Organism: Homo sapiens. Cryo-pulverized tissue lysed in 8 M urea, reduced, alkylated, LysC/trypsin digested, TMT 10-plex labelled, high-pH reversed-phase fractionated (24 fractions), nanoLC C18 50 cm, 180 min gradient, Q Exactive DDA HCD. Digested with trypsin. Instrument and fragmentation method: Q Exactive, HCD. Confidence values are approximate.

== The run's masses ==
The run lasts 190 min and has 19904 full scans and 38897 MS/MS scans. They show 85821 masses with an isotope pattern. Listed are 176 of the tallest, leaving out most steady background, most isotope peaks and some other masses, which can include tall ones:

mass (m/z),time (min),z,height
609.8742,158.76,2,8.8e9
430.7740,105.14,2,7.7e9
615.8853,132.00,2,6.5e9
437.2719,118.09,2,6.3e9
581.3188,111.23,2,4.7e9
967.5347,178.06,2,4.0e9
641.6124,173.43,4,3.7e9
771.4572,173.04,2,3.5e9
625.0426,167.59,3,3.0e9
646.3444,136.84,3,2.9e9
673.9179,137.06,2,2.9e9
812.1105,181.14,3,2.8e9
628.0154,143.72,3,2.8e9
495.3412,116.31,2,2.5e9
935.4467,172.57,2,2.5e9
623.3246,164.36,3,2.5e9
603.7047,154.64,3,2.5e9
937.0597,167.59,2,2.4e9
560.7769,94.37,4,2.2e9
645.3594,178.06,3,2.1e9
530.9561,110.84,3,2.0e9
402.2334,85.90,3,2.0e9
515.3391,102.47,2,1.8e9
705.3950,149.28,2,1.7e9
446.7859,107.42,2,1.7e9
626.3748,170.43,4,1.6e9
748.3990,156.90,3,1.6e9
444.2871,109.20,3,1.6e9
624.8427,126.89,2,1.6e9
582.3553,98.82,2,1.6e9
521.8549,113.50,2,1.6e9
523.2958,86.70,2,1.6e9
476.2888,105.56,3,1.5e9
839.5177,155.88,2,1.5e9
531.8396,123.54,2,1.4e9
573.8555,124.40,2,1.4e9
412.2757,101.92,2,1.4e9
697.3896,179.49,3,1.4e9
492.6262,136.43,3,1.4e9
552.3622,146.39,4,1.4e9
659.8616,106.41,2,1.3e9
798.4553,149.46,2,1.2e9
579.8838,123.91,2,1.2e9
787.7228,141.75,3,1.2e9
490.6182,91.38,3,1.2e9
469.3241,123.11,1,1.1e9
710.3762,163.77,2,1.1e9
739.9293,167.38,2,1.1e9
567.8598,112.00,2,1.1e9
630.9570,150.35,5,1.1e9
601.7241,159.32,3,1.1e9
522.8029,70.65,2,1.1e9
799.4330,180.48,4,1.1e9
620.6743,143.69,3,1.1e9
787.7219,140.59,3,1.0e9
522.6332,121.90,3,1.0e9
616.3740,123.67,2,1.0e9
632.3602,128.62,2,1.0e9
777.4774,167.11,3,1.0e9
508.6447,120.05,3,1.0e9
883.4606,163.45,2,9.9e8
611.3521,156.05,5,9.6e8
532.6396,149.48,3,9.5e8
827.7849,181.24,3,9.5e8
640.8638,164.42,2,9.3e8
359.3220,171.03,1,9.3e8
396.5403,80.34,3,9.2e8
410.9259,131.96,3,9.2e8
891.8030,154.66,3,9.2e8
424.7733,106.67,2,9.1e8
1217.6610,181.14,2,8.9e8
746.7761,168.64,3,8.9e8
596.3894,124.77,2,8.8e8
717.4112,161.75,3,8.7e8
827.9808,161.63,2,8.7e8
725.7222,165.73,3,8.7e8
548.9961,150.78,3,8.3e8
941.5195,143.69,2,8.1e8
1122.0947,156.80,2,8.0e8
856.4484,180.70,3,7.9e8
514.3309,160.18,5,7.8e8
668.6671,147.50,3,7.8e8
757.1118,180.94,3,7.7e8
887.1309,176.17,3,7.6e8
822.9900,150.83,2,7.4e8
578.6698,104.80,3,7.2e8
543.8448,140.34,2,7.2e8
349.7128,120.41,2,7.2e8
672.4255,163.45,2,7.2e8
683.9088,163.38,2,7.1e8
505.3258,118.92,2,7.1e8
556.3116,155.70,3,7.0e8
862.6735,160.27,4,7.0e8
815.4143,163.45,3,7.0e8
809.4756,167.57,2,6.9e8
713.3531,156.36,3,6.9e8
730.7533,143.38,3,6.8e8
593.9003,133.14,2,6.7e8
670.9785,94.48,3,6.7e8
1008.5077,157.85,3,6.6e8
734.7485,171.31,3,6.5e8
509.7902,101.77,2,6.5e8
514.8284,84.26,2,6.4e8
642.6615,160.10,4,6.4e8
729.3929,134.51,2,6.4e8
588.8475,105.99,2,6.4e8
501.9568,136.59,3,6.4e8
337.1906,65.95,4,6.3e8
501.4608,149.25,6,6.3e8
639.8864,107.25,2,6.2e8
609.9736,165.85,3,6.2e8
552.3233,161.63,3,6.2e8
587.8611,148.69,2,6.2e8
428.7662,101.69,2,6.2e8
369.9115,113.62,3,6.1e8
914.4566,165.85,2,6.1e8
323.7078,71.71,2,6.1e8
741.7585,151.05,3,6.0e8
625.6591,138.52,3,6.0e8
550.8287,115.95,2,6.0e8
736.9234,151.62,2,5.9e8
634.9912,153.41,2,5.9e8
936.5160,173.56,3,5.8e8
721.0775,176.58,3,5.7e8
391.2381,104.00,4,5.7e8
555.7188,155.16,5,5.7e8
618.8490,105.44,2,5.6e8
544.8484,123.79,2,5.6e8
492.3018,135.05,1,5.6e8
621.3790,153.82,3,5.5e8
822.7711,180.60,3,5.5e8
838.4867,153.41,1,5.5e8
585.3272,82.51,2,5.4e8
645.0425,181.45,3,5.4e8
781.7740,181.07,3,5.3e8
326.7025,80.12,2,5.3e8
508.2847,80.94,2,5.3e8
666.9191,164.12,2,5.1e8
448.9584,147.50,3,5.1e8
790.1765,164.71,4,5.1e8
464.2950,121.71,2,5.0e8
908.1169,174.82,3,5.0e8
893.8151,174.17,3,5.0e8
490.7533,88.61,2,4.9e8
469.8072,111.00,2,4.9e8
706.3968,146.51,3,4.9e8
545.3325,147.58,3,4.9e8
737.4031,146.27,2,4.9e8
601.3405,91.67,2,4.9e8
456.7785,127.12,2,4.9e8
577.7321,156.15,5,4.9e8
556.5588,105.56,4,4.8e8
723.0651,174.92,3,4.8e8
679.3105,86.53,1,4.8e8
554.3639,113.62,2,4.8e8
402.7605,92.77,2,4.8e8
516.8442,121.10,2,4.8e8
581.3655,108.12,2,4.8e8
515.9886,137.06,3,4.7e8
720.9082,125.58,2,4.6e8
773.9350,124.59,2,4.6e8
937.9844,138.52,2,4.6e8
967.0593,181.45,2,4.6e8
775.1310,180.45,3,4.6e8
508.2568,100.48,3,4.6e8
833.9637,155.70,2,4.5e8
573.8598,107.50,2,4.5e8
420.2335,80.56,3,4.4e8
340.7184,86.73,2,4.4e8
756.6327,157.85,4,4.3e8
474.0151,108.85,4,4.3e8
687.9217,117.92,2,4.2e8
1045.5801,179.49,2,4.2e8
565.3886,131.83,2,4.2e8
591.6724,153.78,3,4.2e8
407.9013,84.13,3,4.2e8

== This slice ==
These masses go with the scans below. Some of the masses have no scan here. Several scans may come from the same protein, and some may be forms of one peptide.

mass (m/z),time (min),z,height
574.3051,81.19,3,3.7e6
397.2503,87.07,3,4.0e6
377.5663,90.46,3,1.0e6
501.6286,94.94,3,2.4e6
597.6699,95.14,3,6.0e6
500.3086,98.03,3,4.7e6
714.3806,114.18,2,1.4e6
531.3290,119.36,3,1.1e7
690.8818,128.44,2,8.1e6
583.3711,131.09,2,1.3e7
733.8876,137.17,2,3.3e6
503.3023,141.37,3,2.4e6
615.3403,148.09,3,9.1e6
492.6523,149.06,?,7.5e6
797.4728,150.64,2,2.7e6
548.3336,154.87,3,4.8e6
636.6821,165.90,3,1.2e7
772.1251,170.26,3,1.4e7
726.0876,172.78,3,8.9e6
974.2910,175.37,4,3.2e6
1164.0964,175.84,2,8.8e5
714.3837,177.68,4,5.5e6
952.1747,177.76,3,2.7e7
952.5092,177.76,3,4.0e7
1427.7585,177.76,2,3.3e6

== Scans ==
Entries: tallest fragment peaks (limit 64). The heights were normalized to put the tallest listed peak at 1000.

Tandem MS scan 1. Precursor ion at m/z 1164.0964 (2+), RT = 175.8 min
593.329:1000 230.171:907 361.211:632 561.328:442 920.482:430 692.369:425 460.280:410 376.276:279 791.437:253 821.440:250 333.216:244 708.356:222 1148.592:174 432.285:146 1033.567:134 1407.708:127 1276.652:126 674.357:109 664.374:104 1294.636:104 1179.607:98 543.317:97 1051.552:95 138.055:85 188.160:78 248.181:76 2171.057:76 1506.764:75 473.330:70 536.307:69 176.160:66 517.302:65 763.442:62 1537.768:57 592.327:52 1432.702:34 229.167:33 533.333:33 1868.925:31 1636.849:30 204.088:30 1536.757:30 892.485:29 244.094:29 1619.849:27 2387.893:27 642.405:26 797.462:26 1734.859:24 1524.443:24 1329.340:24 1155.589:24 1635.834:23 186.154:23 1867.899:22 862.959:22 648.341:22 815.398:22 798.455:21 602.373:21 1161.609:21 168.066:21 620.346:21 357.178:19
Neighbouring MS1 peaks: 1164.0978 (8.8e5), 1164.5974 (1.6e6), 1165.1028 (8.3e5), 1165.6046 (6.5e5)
Peak assignments:
376.276 y_1
536.307 y_2
593.329 y_3
708.356 y_4
821.440 y_5
1051.552 y_7
1179.607 y_8
1294.636 y_9
1536.757 y_11
1635.834 y_12
361.211 b_1
460.280 b_2
561.328 b_3
692.369 b_4
791.437 b_5
920.482 b_6
1033.567 b_7
1148.592 b_8
1276.652 b_9
1506.764 b_11
1619.849 b_12
1734.859 b_13
543.317 b_3-H2O
674.357 b_4-H2O
333.216 a_1
432.285 a_2
533.333 a_3
664.374 a_4
763.442 a_5
892.485 a_6
1155.589 precursor-NH3++
244.094 int DQ
357.178 int IDQ
230.171 intact tag
1636.849 y_12 isotope
Top hit: [TMT6plex]-MVTMVEIDQMVIDGC[Carbamidomethyl]K[TMT6plex] (0.99)
From: Spermine synthase (SMS, P52788)

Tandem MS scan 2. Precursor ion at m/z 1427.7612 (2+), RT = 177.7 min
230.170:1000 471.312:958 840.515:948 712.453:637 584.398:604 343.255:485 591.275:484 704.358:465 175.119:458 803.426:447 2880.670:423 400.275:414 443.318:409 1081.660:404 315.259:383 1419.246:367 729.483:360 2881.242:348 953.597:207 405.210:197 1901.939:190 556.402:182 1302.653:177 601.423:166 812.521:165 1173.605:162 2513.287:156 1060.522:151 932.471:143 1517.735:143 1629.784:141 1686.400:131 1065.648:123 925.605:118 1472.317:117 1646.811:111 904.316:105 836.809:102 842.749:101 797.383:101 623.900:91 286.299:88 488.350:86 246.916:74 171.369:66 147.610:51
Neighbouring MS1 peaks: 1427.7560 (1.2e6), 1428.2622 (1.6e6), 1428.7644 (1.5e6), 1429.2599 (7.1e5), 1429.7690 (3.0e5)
Peak assignments:
175.119 y_1
405.210 y_3
591.275 y_5
704.358 y_6
803.426 y_7
932.471 y_8
1060.522 y_9
1173.605 y_10
1302.653 y_11
1517.735 y_13
343.255 b_1
400.275 b_2
471.312 b_3
584.398 b_4
712.453 b_5
840.515 b_6
953.597 b_7
1081.660 b_8
315.259 a_1
443.318 a_3
556.402 a_4
812.521 a_6
925.605 a_7
1419.246 precursor-NH3++
230.170 intact tag
Top hit: [TMT6plex]-LGALQQLQQQSQELQEVLGETER (0.99)
From: V-type proton ATPase 116 kDa subunit a 3 (TCIRG1, Q13488)

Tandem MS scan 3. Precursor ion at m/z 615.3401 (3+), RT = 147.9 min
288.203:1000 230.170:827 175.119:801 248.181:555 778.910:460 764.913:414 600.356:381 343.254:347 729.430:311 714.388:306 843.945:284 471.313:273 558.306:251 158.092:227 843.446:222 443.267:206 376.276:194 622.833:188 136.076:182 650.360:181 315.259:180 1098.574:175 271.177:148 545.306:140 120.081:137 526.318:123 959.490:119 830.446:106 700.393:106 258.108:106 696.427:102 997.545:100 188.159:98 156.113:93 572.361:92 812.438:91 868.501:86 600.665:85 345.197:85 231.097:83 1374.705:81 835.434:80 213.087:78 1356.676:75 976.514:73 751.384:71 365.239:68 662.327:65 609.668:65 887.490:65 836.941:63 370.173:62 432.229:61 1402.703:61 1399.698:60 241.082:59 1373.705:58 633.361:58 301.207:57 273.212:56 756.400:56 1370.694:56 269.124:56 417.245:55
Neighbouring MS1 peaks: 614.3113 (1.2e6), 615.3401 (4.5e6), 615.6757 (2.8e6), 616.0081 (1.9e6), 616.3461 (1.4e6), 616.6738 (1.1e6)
Peak assignments:
175.119 y_1
288.203 y_2
417.245 y_3
545.306 y_4
729.430 y_6
443.267 y_7++
622.833 y_10++
1373.705 y_11
751.384 y_12++
343.254 b_1
471.313 b_2
600.356 b_3
830.446 b_5
959.490 b_6
650.360 b_9++
714.388 b_10++
778.910 b_11++
158.092 y_1-NH3
271.177 y_2-NH3
868.501 y_7-NH3
997.545 y_8-NH3
1356.676 y_11-NH3
812.438 b_5-H2O
315.259 a_1
572.361 a_3
609.668 precursor-NH3+++
213.087 int ET-H2O
231.097 int ET
258.108 int QE
230.170 intact tag
1374.705 y_11 isotope
Top hit: [TMT6plex]-IQEETERLAQELR (0.99)
From: V-type proton ATPase 116 kDa subunit a 3 (TCIRG1, Q13488)

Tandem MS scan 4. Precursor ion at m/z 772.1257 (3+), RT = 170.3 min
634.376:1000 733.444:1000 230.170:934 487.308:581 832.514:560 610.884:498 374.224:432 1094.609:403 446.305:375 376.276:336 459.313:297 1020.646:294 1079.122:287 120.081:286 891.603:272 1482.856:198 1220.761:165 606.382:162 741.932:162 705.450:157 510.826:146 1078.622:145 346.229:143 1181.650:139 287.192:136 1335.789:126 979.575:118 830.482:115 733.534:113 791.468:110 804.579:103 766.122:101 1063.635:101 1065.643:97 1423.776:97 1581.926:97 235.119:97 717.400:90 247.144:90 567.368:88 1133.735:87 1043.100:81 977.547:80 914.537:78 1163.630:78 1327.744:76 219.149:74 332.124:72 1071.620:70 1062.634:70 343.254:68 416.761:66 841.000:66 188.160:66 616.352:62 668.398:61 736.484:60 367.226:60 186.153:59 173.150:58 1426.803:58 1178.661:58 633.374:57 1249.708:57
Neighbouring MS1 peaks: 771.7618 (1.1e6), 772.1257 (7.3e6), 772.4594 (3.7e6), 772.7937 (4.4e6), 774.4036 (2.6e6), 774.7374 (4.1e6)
Peak assignments:
376.276 y_1
733.534 y_2
804.579 y_3
891.603 y_4
446.305 y_4++
1020.646 y_5
510.826 y_5++
1133.735 y_6
567.368 y_6++
1220.761 y_7
610.884 y_7++
1335.789 y_8
668.398 y_8++
1482.856 y_9
741.932 y_9++
1581.926 y_10
791.468 y_10++
841.000 y_11++
914.537 y_12++
287.192 b_1
374.224 b_2
487.308 b_3
634.376 b_4
733.444 b_5
832.514 b_6
979.575 b_7
1094.609 b_8
1181.650 b_9
1423.776 b_11
1163.630 b_9-H2O
346.229 a_2
459.313 a_3
606.382 a_4
705.450 a_5
766.122 precursor-H2O+++
219.149 int FV-CO
247.144 int FV
120.081 imm(F)
230.170 intact tag
Top hit: [TMT6plex]-GSIFVVFDSIESAK[TMT6plex]K[TMT6plex] (0.99)
From: Lupus La protein (SSB, P05455)

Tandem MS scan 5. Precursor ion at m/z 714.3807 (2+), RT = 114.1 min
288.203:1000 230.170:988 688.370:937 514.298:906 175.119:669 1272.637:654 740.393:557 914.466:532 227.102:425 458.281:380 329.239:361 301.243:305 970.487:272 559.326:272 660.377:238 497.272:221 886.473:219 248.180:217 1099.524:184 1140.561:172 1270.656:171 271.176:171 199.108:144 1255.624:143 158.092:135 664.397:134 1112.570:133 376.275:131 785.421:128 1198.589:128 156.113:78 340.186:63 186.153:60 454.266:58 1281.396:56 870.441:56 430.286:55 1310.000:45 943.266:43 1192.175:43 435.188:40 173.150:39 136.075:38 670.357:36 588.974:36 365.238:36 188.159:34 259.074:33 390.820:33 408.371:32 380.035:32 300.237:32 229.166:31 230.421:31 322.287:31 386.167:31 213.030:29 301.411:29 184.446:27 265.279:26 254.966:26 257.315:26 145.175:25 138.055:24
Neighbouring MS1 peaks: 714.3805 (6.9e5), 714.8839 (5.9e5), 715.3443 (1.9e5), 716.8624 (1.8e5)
Peak assignments:
175.119 y_1
288.203 y_2
514.298 y_4
740.393 y_6
970.487 y_8
1099.524 y_9
329.239 b_1
458.281 b_2
559.326 b_3
688.370 b_4
785.421 b_5
914.466 b_6
1140.561 b_8
158.092 y_1-NH3
271.176 y_2-NH3
497.272 y_4-NH3
670.357 b_4-H2O
301.243 a_1
430.286 a_2
660.377 a_4
886.473 a_6
1112.570 a_8
199.108 int EP-CO
227.102 int EP
340.186 int PEL
230.170 intact tag
Top hit: [TMT6plex]-VETEPEPELR (0.99)
From: Apolipoprotein E (APOE, P02649)

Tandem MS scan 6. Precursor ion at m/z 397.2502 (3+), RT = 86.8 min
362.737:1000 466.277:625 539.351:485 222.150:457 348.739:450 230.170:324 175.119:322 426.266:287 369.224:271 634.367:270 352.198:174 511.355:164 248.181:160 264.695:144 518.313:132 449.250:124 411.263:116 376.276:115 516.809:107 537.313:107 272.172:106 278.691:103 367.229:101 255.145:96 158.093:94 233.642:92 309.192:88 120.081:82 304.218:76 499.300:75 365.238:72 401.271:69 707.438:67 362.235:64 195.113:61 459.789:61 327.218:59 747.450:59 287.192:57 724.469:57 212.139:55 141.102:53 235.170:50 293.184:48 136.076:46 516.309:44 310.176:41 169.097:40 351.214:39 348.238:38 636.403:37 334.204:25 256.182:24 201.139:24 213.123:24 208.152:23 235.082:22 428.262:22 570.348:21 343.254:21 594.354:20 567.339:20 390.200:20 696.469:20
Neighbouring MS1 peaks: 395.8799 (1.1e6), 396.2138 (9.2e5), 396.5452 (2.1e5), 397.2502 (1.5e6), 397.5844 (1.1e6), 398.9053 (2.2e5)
Peak assignments:
175.119 y_1
272.172 y_2
369.224 y_3
466.277 y_4
233.642 y_4++
537.313 y_5
634.367 y_6
747.450 y_7
287.192 b_1
222.150 b_2++
278.691 b_3++
327.218 b_4++
724.469 b_5
362.737 b_5++
411.263 b_6++
459.789 b_7++
158.093 y_1-NH3
255.145 y_2-NH3
351.214 y_3-H2O
352.198 y_3-NH3
449.250 y_4-NH3
426.266 b_2-NH3
539.351 b_3-NH3
636.403 b_4-NH3
707.438 b_5-NH3
696.469 a_5
141.102 int PA-CO
169.097 int PA
195.113 int PP
230.170 intact tag
Top hit: [TMT6plex]-GRLPAPPPR (0.99)
From: V-type proton ATPase 116 kDa subunit a 3 (TCIRG1, Q13488)

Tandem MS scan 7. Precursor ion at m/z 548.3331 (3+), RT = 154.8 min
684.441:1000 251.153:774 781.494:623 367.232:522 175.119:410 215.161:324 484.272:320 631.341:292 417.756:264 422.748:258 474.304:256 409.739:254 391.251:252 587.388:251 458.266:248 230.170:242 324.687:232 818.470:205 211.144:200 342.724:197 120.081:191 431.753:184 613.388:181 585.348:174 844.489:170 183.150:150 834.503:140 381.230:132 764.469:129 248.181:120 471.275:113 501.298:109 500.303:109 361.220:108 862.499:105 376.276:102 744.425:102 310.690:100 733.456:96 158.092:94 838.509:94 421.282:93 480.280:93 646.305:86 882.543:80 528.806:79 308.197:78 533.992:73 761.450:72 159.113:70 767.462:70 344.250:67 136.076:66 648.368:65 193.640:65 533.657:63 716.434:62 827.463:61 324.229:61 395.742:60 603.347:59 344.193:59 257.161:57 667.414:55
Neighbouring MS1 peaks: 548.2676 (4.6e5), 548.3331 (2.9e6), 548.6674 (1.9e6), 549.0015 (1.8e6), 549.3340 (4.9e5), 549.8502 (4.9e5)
Peak assignments:
175.119 y_1
361.220 y_3
474.304 y_4
587.388 y_5
684.441 y_6
342.724 y_6++
781.494 y_7
391.251 y_7++
882.543 y_8
193.640 b_1++
501.298 b_2
251.153 b_2++
648.368 b_3
324.687 b_3++
761.450 b_4
381.230 b_4++
862.499 b_5
431.753 b_5++
480.280 b_6++
528.806 b_7++
585.348 b_8++
158.092 y_1-NH3
257.161 y_2-NH3
344.193 y_3-NH3
667.414 y_6-NH3
764.469 y_7-NH3
484.272 b_2-NH3
631.341 b_3-NH3
744.425 b_4-NH3
844.489 b_5-H2O
422.748 b_5-H2O++
471.275 b_6-H2O++
733.456 a_4
834.503 a_5
183.150 int PL-CO
211.144 int PL
308.197 int PPL
324.229 int PLL
421.282 int PPLL
120.081 imm(F)
230.170 intact tag
Top hit: [TMT6plex]-RDFLTPPLLSVR (0.99)
From: AP-2 complex subunit alpha-1 (AP2A1, O95782)

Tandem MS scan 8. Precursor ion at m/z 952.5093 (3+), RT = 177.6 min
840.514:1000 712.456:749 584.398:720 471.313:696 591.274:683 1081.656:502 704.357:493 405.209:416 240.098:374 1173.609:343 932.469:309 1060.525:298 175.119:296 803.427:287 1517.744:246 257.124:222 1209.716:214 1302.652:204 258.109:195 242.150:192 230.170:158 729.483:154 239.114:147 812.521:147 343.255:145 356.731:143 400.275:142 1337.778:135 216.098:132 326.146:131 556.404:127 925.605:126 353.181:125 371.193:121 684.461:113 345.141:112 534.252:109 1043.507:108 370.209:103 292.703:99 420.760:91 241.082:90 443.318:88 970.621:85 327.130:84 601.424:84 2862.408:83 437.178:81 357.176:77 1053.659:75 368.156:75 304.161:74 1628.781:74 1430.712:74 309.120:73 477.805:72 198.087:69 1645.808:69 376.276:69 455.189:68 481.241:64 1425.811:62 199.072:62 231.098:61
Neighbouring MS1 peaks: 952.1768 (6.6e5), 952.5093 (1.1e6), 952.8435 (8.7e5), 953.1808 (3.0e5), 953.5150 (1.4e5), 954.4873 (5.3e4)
Peak assignments:
175.119 y_1
304.161 y_2
405.209 y_3
534.252 y_4
591.274 y_5
704.357 y_6
803.427 y_7
932.469 y_8
1060.525 y_9
1173.609 y_10
1302.652 y_11
1430.712 y_12
1517.744 y_13
1645.808 y_14
343.255 b_1
400.275 b_2
471.313 b_3
584.398 b_4
712.456 b_5
840.514 b_6
1081.656 b_8
1209.716 b_9
1337.778 b_10
1043.507 y_9-NH3
1628.781 y_14-NH3
443.318 a_3
556.404 a_4
684.461 a_5
812.521 a_6
1053.659 a_8
198.087 int QS-H2O
216.098 int QS
231.098 int ET
240.098 int QE-H2O
242.150 int LQ
257.124 int QQ
258.109 int QE
327.130 int SQE-H2O
345.141 int SQE
353.181 int QEL-H2O
357.176 int QEV
370.209 int LQQ
371.193 int QEL
230.170 intact tag
Top hit: [TMT6plex]-LGALQQLQQQSQELQEVLGETER selected as M+1 (0.99)
From: V-type proton ATPase 116 kDa subunit a 3 (TCIRG1, Q13488)

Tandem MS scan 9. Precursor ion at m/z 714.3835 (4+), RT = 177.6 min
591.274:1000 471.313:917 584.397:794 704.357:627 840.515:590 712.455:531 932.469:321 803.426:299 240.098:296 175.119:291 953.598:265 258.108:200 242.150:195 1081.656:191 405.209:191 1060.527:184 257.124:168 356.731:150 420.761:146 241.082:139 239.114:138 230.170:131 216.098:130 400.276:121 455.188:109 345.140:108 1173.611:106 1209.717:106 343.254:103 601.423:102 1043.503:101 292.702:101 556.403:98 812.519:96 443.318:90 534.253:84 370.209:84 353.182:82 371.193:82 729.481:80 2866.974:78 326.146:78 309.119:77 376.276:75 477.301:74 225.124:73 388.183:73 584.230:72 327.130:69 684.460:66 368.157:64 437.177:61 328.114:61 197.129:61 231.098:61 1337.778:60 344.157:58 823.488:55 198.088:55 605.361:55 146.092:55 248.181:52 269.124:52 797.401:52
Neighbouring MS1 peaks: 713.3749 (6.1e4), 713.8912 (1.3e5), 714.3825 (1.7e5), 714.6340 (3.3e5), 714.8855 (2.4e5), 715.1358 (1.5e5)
The same neutral mass as scan 2, in a different charge state and at about the same time. The peaks in common include scan 2's y_1, y_3, y_5, y_6, y_7, y_8, y_9 and y_10.
Peak assignments:
175.119 y_1
405.209 y_3
534.253 y_4
591.274 y_5
704.357 y_6
803.426 y_7
932.469 y_8
1060.527 y_9
1173.611 y_10
343.254 b_1
400.276 b_2
471.313 b_3
584.397 b_4
712.455 b_5
840.515 b_6
953.598 b_7
1081.656 b_8
1209.717 b_9
1337.778 b_10
388.183 y_3-NH3
1043.503 y_9-NH3
823.488 b_6-NH3
443.318 a_3
556.403 a_4
684.460 a_5
812.519 a_6
198.088 int QS-H2O
216.098 int QS
231.098 int ET
240.098 int QE-H2O
242.150 int LQ
257.124 int QQ
258.108 int QE
326.146 int QQS-H2O
327.130 int SQE-H2O
344.157 int QQS
345.140 int SQE
353.182 int QEL-H2O
370.209 int LQQ
371.193 int QEL
230.170 intact tag
Top hit: [TMT6plex]-LGALQQLQQQSQELQEVLGETER (0.99)
From: V-type proton ATPase 116 kDa subunit a 3 (TCIRG1, Q13488)

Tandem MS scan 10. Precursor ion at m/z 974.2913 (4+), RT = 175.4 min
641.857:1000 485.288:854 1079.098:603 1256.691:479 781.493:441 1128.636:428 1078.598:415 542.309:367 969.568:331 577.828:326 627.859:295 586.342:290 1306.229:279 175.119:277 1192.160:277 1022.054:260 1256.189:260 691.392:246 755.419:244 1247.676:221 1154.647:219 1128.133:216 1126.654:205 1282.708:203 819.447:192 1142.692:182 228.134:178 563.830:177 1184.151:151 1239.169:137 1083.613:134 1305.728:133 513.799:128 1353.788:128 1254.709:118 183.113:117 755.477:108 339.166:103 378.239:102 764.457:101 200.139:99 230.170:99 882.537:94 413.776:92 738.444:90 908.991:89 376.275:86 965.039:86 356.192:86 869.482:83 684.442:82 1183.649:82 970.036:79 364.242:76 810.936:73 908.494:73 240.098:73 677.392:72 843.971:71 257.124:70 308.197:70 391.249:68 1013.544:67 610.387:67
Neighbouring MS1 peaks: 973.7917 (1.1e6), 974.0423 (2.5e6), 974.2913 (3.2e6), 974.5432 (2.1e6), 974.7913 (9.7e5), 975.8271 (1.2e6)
Peak assignments:
175.119 y_1
684.442 y_6
781.493 y_7
391.249 y_7++
882.537 y_8
1142.692 y_10
843.971 y_14++
908.494 y_15++
965.039 y_16++
1022.054 y_17++
1078.598 y_18++
1128.133 y_19++
1192.160 y_20++
1256.189 y_21++
1305.728 y_22++
1013.544 y_27+++
755.477 b_5
378.239 b_5++
969.568 b_7
485.288 b_7++
513.799 b_8++
1083.613 b_9
542.309 b_9++
1154.647 b_10
577.828 b_10++
1282.708 b_11
641.857 b_11++
691.392 b_12++
755.419 b_13++
819.447 b_14++
1247.676 y_21-NH3++
610.387 b_4-NH3
738.444 b_5-NH3
810.936 b_14-NH3++
1126.654 a_10
1254.709 a_11
200.139 int QV-CO
228.134 int QV
257.124 int QQ
308.197 int PPL
356.192 int QVQ
230.170 intact tag
908.991 y_15++ isotope
1079.098 y_18++ isotope
1128.636 y_19++ isotope
1256.691 y_21++ isotope
1306.229 y_22++ isotope
Top hit: [TMT6plex]-RVAAQVDGGAQVQQVLNIEC[Carbamidomethyl]LRDFLTPPLLSVR selected as M+2 (0.99)
From: AP-2 complex subunit alpha-1 (AP2A1, O95782)

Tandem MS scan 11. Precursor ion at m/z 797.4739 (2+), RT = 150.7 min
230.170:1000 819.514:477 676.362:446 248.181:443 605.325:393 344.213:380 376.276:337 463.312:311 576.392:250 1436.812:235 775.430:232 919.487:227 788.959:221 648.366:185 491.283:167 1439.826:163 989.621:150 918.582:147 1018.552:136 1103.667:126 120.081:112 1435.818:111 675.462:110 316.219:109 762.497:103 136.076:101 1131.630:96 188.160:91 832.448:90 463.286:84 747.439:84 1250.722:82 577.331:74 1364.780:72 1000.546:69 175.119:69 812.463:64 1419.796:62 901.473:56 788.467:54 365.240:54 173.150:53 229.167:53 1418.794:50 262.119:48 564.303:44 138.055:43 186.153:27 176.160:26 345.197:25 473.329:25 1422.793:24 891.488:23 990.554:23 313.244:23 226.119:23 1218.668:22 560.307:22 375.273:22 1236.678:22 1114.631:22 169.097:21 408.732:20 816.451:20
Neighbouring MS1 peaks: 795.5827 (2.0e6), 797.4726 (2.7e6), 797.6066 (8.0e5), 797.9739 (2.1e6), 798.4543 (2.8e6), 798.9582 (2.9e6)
Peak assignments:
376.276 y_1
463.312 y_2
576.392 y_3
675.462 y_4
762.497 y_5
819.514 y_6
918.582 y_7
989.621 y_8
1103.667 y_9
1250.722 y_10
344.213 b_1
491.283 b_2
605.325 b_3
676.362 b_4
775.430 b_5
832.448 b_6
919.487 b_7
1018.552 b_8
1131.630 b_9
1218.668 b_10
901.473 b_7-H2O
1000.546 b_8-H2O
316.219 a_1
463.286 a_2
577.331 a_3
648.366 a_4
747.439 a_5
891.488 a_7
990.554 a_8
788.467 precursor-H2O++
788.959 precursor-NH3++
262.119 int FN
120.081 imm(F)
230.170 intact tag
Top hit: [TMT6plex]-NFNAVGSVLSK[TMT6plex] (0.99)
From: Vacuolar protein sorting-associated protein 33A (VPS33A, Q96AX1)

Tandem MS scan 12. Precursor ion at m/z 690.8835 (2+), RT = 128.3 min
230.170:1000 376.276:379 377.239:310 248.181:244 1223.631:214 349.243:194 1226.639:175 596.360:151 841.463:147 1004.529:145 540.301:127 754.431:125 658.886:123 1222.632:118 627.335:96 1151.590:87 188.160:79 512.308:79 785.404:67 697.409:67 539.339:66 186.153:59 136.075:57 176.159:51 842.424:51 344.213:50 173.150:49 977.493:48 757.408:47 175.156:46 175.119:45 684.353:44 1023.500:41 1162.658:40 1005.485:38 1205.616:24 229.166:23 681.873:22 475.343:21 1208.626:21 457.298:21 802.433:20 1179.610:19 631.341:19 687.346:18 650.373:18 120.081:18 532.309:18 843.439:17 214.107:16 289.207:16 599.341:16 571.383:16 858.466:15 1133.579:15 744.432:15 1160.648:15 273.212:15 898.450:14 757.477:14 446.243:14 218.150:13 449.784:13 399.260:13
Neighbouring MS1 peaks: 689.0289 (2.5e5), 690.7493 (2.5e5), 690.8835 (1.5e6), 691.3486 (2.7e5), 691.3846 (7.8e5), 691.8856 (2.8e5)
Peak assignments:
376.276 y_1
539.339 y_2
596.360 y_3
697.409 y_4
754.431 y_5
841.463 y_6
1004.529 y_7
377.239 b_1
540.301 b_2
627.335 b_3
684.353 b_4
785.404 b_5
842.424 b_6
1005.485 b_7
349.243 a_1
512.308 a_2
599.341 a_3
757.408 a_5
977.493 a_7
681.873 precursor-H2O++
120.081 imm(F)
136.075 imm(Y)
230.170 intact tag
Top hit: [TMT6plex]-FYSGTGYK[TMT6plex] (0.99)
From: V-type proton ATPase 116 kDa subunit a 3 (TCIRG1, Q13488)

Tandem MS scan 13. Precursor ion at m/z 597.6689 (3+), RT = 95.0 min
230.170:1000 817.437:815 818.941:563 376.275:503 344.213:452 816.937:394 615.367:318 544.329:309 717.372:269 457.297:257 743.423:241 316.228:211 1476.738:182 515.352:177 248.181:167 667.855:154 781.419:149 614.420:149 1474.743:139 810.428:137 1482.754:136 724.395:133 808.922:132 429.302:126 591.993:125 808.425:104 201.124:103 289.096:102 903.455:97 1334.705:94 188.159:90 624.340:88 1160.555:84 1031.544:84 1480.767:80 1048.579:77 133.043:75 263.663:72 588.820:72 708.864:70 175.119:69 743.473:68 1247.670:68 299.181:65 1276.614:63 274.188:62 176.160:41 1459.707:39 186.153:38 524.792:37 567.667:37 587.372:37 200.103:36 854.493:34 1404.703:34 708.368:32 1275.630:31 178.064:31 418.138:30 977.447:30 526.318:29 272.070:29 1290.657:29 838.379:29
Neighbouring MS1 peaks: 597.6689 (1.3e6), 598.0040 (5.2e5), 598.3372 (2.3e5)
Peak assignments:
376.275 y_1
316.228 y_3++
1048.579 y_6
524.792 y_6++
588.820 y_7++
1247.670 y_8
624.340 y_8++
1334.705 y_9
667.855 y_9++
724.395 y_10++
344.213 b_1
457.297 b_2
544.329 b_3
615.367 b_4
743.423 b_5
903.455 b_6
1160.555 b_8
708.368 b_10++
515.352 y_2-NH3
614.420 y_3-NH3
1031.544 y_6-NH3
526.318 b_3-H2O
429.302 a_2
587.372 a_4
591.993 precursor-NH3+++
200.103 int AQ
201.124 int LS
289.096 int QC[Carbamidomethyl]
418.138 int C[Carbamidomethyl]QE
133.043 imm(C(cam))
230.170 intact tag
Top hit: [TMT6plex]-NLSAQC[Carbamidomethyl]QEVRK[TMT6plex] (0.99)
From: Isoform 1 of Rho guanine nucleotide exchange factor 7 (ARHGEF7, Q14155-1) (or a close relative)

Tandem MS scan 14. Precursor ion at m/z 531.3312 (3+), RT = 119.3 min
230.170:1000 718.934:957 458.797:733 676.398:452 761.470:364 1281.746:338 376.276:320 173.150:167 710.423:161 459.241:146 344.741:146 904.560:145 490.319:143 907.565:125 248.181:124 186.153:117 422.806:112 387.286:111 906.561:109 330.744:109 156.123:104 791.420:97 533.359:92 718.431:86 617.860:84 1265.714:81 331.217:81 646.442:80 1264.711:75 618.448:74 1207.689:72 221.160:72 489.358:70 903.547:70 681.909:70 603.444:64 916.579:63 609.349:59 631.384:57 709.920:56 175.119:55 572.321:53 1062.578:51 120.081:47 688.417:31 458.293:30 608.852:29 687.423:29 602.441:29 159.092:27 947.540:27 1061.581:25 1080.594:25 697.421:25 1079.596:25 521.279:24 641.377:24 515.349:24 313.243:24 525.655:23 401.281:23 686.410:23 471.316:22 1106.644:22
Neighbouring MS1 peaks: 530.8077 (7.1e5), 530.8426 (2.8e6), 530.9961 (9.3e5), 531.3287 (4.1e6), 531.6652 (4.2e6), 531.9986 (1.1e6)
Peak assignments:
376.276 y_1
490.319 y_2
676.398 y_3
791.420 y_4
631.384 y_6++
331.217 b_1
344.741 b_2++
401.281 b_3++
916.579 b_4
458.797 b_4++
608.852 b_6++
525.655 precursor-NH3+++
159.092 imm(W)
230.170 intact tag
Top hit: [TMT6plex]-TK[TMT6plex]IDWNK[TMT6plex] (0.99)
From: F-actin-capping protein subunit alpha-1 (CAPZA1, P52907) (or a close relative)

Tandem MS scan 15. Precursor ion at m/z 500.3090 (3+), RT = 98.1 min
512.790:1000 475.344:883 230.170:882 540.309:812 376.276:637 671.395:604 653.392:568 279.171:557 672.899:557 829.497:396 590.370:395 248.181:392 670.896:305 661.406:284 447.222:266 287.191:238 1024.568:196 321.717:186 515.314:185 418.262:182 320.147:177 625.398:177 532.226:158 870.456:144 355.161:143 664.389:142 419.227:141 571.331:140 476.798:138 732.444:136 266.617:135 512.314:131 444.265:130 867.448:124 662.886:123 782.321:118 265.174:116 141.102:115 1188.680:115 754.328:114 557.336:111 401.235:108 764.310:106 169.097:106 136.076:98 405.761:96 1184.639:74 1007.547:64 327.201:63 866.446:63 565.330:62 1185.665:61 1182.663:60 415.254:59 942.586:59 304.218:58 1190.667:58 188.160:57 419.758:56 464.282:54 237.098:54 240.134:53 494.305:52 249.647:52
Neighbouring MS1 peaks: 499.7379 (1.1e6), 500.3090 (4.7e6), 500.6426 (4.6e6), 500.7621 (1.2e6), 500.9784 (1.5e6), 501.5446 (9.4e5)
Peak assignments:
376.276 y_1
475.344 y_2
590.370 y_3
661.406 y_4
732.444 y_5
829.497 y_6
415.254 y_6++
942.586 y_7
287.191 b_1
401.235 b_2
557.336 b_3
279.171 b_3++
419.758 b_6++
1024.568 b_8
512.790 b_8++
540.309 b_3-NH3
653.392 b_4-NH3
327.201 b_4-NH3++
1007.547 b_8-NH3
494.305 precursor-H2O+++
141.102 int PA-CO
169.097 int PA
240.134 int PAA
355.161 int PAAD
230.170 intact tag
Top hit: [TMT6plex]-GNRLPAADVK[TMT6plex] (0.99)
From: Vacuolar protein sorting-associated protein 33A (VPS33A, Q96AX1)

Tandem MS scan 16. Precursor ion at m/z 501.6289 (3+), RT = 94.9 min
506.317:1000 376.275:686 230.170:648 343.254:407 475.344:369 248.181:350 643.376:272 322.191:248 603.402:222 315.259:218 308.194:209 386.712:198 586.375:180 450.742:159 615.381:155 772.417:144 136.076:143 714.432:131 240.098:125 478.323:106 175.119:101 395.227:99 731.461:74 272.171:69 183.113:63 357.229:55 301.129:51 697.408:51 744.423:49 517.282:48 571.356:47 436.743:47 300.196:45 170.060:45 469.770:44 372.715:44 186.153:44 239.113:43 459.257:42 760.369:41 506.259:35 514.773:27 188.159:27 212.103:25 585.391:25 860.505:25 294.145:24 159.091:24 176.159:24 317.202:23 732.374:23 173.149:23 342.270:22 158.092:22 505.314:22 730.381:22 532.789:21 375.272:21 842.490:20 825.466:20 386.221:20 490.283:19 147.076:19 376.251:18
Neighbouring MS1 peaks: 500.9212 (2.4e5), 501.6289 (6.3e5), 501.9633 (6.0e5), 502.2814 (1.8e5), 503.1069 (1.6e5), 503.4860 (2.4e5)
Peak assignments:
376.275 y_1
475.344 y_2
603.402 y_3
731.461 y_4
860.505 y_5
343.254 b_1
506.317 b_2
643.376 b_3
322.191 b_3++
772.417 b_4
386.712 b_4++
450.742 b_5++
514.773 b_6++
585.391 y_3-H2O
586.375 y_3-NH3
714.432 y_4-NH3
842.490 y_5-H2O
490.283 y_6-H2O++
506.259 b_6-NH3++
315.259 a_1
478.323 a_2
615.381 a_3
744.423 a_4
301.129 int YH
136.076 imm(Y)
230.170 intact tag
Top hit: [TMT6plex]-IYHEQQVK[TMT6plex] (0.99)
From: Telomere-associated protein RIF1 (RIF1, Q5UIP0)

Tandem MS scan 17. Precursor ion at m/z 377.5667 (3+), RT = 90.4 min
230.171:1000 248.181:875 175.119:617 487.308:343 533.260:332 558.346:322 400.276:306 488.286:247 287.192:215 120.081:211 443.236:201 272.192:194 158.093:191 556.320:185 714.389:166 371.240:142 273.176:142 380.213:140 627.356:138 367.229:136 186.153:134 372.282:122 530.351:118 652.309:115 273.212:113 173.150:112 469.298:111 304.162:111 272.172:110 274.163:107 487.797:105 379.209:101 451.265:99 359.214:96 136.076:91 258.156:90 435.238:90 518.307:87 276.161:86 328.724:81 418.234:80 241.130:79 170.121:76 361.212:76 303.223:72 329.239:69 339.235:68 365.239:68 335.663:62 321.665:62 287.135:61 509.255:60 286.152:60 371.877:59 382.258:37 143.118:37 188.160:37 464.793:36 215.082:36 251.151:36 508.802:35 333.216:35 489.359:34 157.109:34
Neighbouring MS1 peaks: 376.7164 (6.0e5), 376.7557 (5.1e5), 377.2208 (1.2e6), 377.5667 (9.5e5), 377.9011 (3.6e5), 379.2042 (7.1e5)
Peak assignments:
175.119 y_1
304.162 y_2
287.192 b_1
400.276 b_2
487.308 b_3
558.346 b_4
157.109 y_1-H2O
158.093 y_1-NH3
286.152 y_2-H2O
287.135 y_2-NH3
443.236 y_3-NH3
556.320 y_4-NH3
627.356 y_5-NH3
714.389 y_6-NH3
469.298 b_3-H2O
372.282 a_2
530.351 a_4
230.171 intact tag
Top hit: [TMT6plex]-GLSAIRER (0.99)
From: Apolipoprotein E (APOE, P02649)

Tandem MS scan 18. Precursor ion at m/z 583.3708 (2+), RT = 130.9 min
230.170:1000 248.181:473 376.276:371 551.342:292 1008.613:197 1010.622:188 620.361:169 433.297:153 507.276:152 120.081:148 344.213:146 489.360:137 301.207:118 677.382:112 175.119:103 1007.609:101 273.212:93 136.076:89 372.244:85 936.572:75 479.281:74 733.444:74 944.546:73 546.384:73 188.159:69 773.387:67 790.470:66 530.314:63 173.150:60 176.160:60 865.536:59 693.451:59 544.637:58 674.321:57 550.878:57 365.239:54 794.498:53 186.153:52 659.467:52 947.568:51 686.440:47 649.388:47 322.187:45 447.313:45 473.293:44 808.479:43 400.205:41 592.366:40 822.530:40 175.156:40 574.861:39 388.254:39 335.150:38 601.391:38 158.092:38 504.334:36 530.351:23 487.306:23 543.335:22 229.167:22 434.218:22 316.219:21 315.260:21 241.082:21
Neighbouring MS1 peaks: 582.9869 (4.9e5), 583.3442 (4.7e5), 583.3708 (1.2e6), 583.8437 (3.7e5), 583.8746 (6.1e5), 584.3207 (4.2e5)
Peak assignments:
376.276 y_1
489.360 y_2
693.451 y_4
794.498 y_5
865.536 y_6
301.207 b_1
372.244 b_2
473.293 b_3
530.314 b_4
677.382 b_5
790.470 b_6
273.212 a_1
649.388 a_5
574.861 precursor-NH3++
120.081 imm(F)
230.170 intact tag
Top hit: [TMT6plex]-AATGFLK[TMT6plex] (0.99)
From: DIS3-like exonuclease 2 (DIS3L2, Q8IYB7)

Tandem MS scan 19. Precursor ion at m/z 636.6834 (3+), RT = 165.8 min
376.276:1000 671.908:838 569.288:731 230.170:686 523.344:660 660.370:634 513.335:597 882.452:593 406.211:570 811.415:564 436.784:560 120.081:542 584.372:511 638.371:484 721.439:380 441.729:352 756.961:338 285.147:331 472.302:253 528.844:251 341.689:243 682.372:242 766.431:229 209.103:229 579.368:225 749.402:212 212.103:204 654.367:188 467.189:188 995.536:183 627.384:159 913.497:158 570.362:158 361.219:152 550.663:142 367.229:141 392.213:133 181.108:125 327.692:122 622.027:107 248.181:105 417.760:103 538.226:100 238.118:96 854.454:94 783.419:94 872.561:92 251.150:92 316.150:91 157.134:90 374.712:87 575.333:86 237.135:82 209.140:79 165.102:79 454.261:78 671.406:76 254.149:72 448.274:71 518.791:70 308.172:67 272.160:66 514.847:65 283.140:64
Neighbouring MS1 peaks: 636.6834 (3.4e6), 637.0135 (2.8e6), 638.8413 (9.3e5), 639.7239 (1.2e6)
Peak assignments:
376.276 y_1
523.344 y_2
638.371 y_3
766.431 y_4
913.497 y_5
367.229 b_1
454.261 b_2
569.288 b_3
285.147 b_3++
682.372 b_4
341.689 b_4++
811.415 b_5
406.211 b_5++
882.452 b_6
441.729 b_6++
995.536 b_7
749.402 y_4-NH3
374.712 y_4-H2O++
783.419 a_5
854.454 a_6
316.150 int SDL
538.226 int FQDF
120.081 imm(F)
230.170 intact tag
Top hit: [TMT6plex]-HSDLEALFQDFK[TMT6plex] (0.99)
From: Bridge-like lipid transfer protein family member 3B (BLTP3B, A0JNW5)

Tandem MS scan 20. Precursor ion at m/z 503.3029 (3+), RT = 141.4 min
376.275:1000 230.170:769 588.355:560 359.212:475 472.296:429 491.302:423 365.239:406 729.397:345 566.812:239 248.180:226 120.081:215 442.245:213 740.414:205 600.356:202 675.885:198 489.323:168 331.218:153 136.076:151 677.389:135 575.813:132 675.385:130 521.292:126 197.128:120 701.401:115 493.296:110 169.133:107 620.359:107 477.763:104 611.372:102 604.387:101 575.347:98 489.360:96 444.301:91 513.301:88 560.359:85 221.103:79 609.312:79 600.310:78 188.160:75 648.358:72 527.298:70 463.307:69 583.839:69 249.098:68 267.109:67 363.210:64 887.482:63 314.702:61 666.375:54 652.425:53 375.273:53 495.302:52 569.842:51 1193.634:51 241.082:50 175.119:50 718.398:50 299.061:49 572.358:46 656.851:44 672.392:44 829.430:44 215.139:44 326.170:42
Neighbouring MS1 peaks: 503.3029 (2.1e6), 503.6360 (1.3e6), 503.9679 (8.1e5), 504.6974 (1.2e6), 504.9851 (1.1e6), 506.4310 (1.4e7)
Peak assignments:
376.275 y_1
491.302 y_2
604.387 y_3
575.347 y_7++
359.212 b_1
472.296 b_2
314.702 b_3++
566.812 b_7++
611.372 b_3-NH3
740.414 b_4-NH3
887.482 b_5-NH3
331.218 a_1
444.301 a_2
120.081 imm(F)
230.170 intact tag
Top hit: [TMT6plex]-ELREFLDK[TMT6plex] (0.99)
From: Vacuolar protein sorting-associated protein 33A (VPS33A, Q96AX1)

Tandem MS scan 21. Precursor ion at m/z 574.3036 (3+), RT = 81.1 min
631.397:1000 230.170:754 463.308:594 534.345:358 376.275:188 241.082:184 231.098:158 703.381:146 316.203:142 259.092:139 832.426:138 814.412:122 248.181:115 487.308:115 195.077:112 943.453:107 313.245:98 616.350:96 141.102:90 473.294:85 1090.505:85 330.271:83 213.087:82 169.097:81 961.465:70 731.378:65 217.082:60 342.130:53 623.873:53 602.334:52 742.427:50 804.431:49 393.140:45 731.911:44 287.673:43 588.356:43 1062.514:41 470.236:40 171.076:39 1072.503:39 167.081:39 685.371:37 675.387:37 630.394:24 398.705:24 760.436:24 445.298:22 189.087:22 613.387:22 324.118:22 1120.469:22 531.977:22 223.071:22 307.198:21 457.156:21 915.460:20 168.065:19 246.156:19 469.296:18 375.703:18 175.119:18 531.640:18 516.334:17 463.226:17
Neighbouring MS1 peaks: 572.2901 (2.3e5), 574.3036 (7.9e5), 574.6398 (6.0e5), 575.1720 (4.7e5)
Peak assignments:
376.275 y_1
463.308 y_2
534.345 y_3
631.397 y_4
316.203 y_4++
760.436 y_5
623.873 y_7++
731.911 y_9++
259.092 b_2
832.426 b_5
961.465 b_6
1090.505 b_7
445.298 y_2-H2O
516.334 y_3-H2O
613.387 y_4-H2O
307.198 y_4-H2O++
742.427 y_5-H2O
241.082 b_2-H2O
342.130 b_3-H2O
457.156 b_4-H2O
814.412 b_5-H2O
943.453 b_6-H2O
1072.503 b_7-H2O
231.098 a_2
804.431 a_5
1062.514 a_7
141.102 int PA-CO
169.097 int PA
189.087 int TD-CO
217.082 int TD
469.296 int K[TMT6plex]E-H2O
473.294 int DK[TMT6plex]
487.308 int K[TMT6plex]E
602.334 int DK[TMT6plex]E
616.350 int K[TMT6plex]EE
703.381 int ETDK[TMT6plex]
731.378 int DK[TMT6plex]EE
230.170 intact tag
Top hit: EETDK[TMT6plex]EEPASK[TMT6plex] (0.99)
From: Lupus La protein (SSB, P05455)

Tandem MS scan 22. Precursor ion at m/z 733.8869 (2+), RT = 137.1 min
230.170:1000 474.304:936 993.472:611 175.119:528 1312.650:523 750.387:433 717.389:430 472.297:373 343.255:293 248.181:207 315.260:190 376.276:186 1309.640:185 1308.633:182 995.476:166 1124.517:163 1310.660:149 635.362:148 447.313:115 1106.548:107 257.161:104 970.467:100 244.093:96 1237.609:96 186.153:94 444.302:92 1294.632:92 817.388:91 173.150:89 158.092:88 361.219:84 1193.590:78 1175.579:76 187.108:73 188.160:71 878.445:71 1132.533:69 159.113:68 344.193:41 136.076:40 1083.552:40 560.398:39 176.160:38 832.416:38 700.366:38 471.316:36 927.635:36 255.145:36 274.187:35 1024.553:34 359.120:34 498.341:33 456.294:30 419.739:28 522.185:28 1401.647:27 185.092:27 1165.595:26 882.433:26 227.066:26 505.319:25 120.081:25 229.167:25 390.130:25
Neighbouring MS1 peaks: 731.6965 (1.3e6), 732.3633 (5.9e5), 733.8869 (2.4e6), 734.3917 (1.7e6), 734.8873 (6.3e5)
Peak assignments:
175.119 y_1
274.187 y_2
361.219 y_3
474.304 y_4
717.389 y_6
832.416 y_7
995.476 y_8
1124.517 y_9
343.255 b_1
472.297 b_2
635.362 b_3
750.387 b_4
878.445 b_5
993.472 b_6
1106.548 b_7
1193.590 b_8
158.092 y_1-NH3
257.161 y_2-NH3
344.193 y_3-NH3
456.294 y_4-H2O
700.366 y_6-NH3
1175.579 b_8-H2O
315.260 a_1
444.302 a_2
1165.595 a_8
159.113 int SV-CO
187.108 int SV
244.093 int DQ
359.120 int DQD
522.185 int YDQD
136.076 imm(Y)
230.170 intact tag
Top hit: [TMT6plex]-LEYDQDLSVR (0.99)
From: Sorting nexin-5 (SNX5, Q9Y5X3)

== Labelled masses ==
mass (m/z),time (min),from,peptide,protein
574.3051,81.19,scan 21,EETDK[TMT6plex]EEPASK[TMT6plex],SSB
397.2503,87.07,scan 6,[TMT6plex]-GRLPAPPPR,TCIRG1
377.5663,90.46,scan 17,[TMT6plex]-GLSAIRER,APOE
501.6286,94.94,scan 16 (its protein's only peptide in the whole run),[TMT6plex]-IYHEQQVK[TMT6plex],RIF1 (rests on one peptide)
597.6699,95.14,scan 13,[TMT6plex]-NLSAQC[Carbamidomethyl]QEVRK[TMT6plex],ARHGEF7 (or a close relative)
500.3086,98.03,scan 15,[TMT6plex]-GNRLPAADVK[TMT6plex],VPS33A
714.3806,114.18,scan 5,[TMT6plex]-VETEPEPELR,APOE
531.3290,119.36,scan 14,[TMT6plex]-TK[TMT6plex]IDWNK[TMT6plex],CAPZA1 (or a close relative)
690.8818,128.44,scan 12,[TMT6plex]-FYSGTGYK[TMT6plex],TCIRG1
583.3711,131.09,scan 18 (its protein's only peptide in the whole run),[TMT6plex]-AATGFLK[TMT6plex],DIS3L2 (rests on one peptide)
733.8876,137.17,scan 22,[TMT6plex]-LEYDQDLSVR,SNX5
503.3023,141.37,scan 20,[TMT6plex]-ELREFLDK[TMT6plex],VPS33A
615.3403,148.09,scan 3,[TMT6plex]-IQEETERLAQELR,TCIRG1
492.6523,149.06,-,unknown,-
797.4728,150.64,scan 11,[TMT6plex]-NFNAVGSVLSK[TMT6plex],VPS33A
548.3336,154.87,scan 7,[TMT6plex]-RDFLTPPLLSVR,AP2A1
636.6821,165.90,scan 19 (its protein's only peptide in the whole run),[TMT6plex]-HSDLEALFQDFK[TMT6plex],BLTP3B (rests on one peptide)
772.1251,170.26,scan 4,[TMT6plex]-GSIFVVFDSIESAK[TMT6plex]K[TMT6plex],SSB
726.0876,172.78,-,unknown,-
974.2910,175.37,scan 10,[TMT6plex]-RVAAQVDGGAQVQQVLNIEC[Carbamidomethyl]LRDFLTPPLLSVR selected as M+2,AP2A1
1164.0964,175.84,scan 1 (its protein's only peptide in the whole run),[TMT6plex]-MVTMVEIDQMVIDGC[Carbamidomethyl]K[TMT6plex],SMS (rests on one peptide)
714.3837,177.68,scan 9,[TMT6plex]-LGALQQLQQQSQELQEVLGETER,TCIRG1
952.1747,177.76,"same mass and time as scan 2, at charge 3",[TMT6plex]-LGALQQLQQQSQELQEVLGETER,TCIRG1
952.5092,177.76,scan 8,[TMT6plex]-LGALQQLQQQSQELQEVLGETER selected as M+1,TCIRG1
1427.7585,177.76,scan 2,[TMT6plex]-LGALQQLQQQSQELQEVLGETER,TCIRG1

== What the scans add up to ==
- Scans 2, 3, 6, 8, 9 and 12: 4 peptides of V-type proton ATPase 116 kDa subunit a 3 (TCIRG1, Q13488). These scans cover residues 84-92, 97-109, 254-276 and 812-819 of its 830 residues.
- Scans 4 and 21: 2 peptides of Lupus La protein (SSB, P05455). These scans cover residues 152-166 and 387-397 of its 408 residues.
- Scans 5 and 17: 2 peptides of Apolipoprotein E (APOE, P02649). These scans cover residues 24-33 and 191-198 of its 317 residues.
- Scans 7 and 10: 2 peptides of AP-2 complex subunit alpha-1 (AP2A1, O95782). These scans cover residues 811-843 of its 977 residues.
- Scans 11, 15 and 20: 3 peptides of Vacuolar protein sorting-associated protein 33A (VPS33A, Q96AX1). These scans cover residues 22-29, 68-77 and 303-313 of its 596 residues.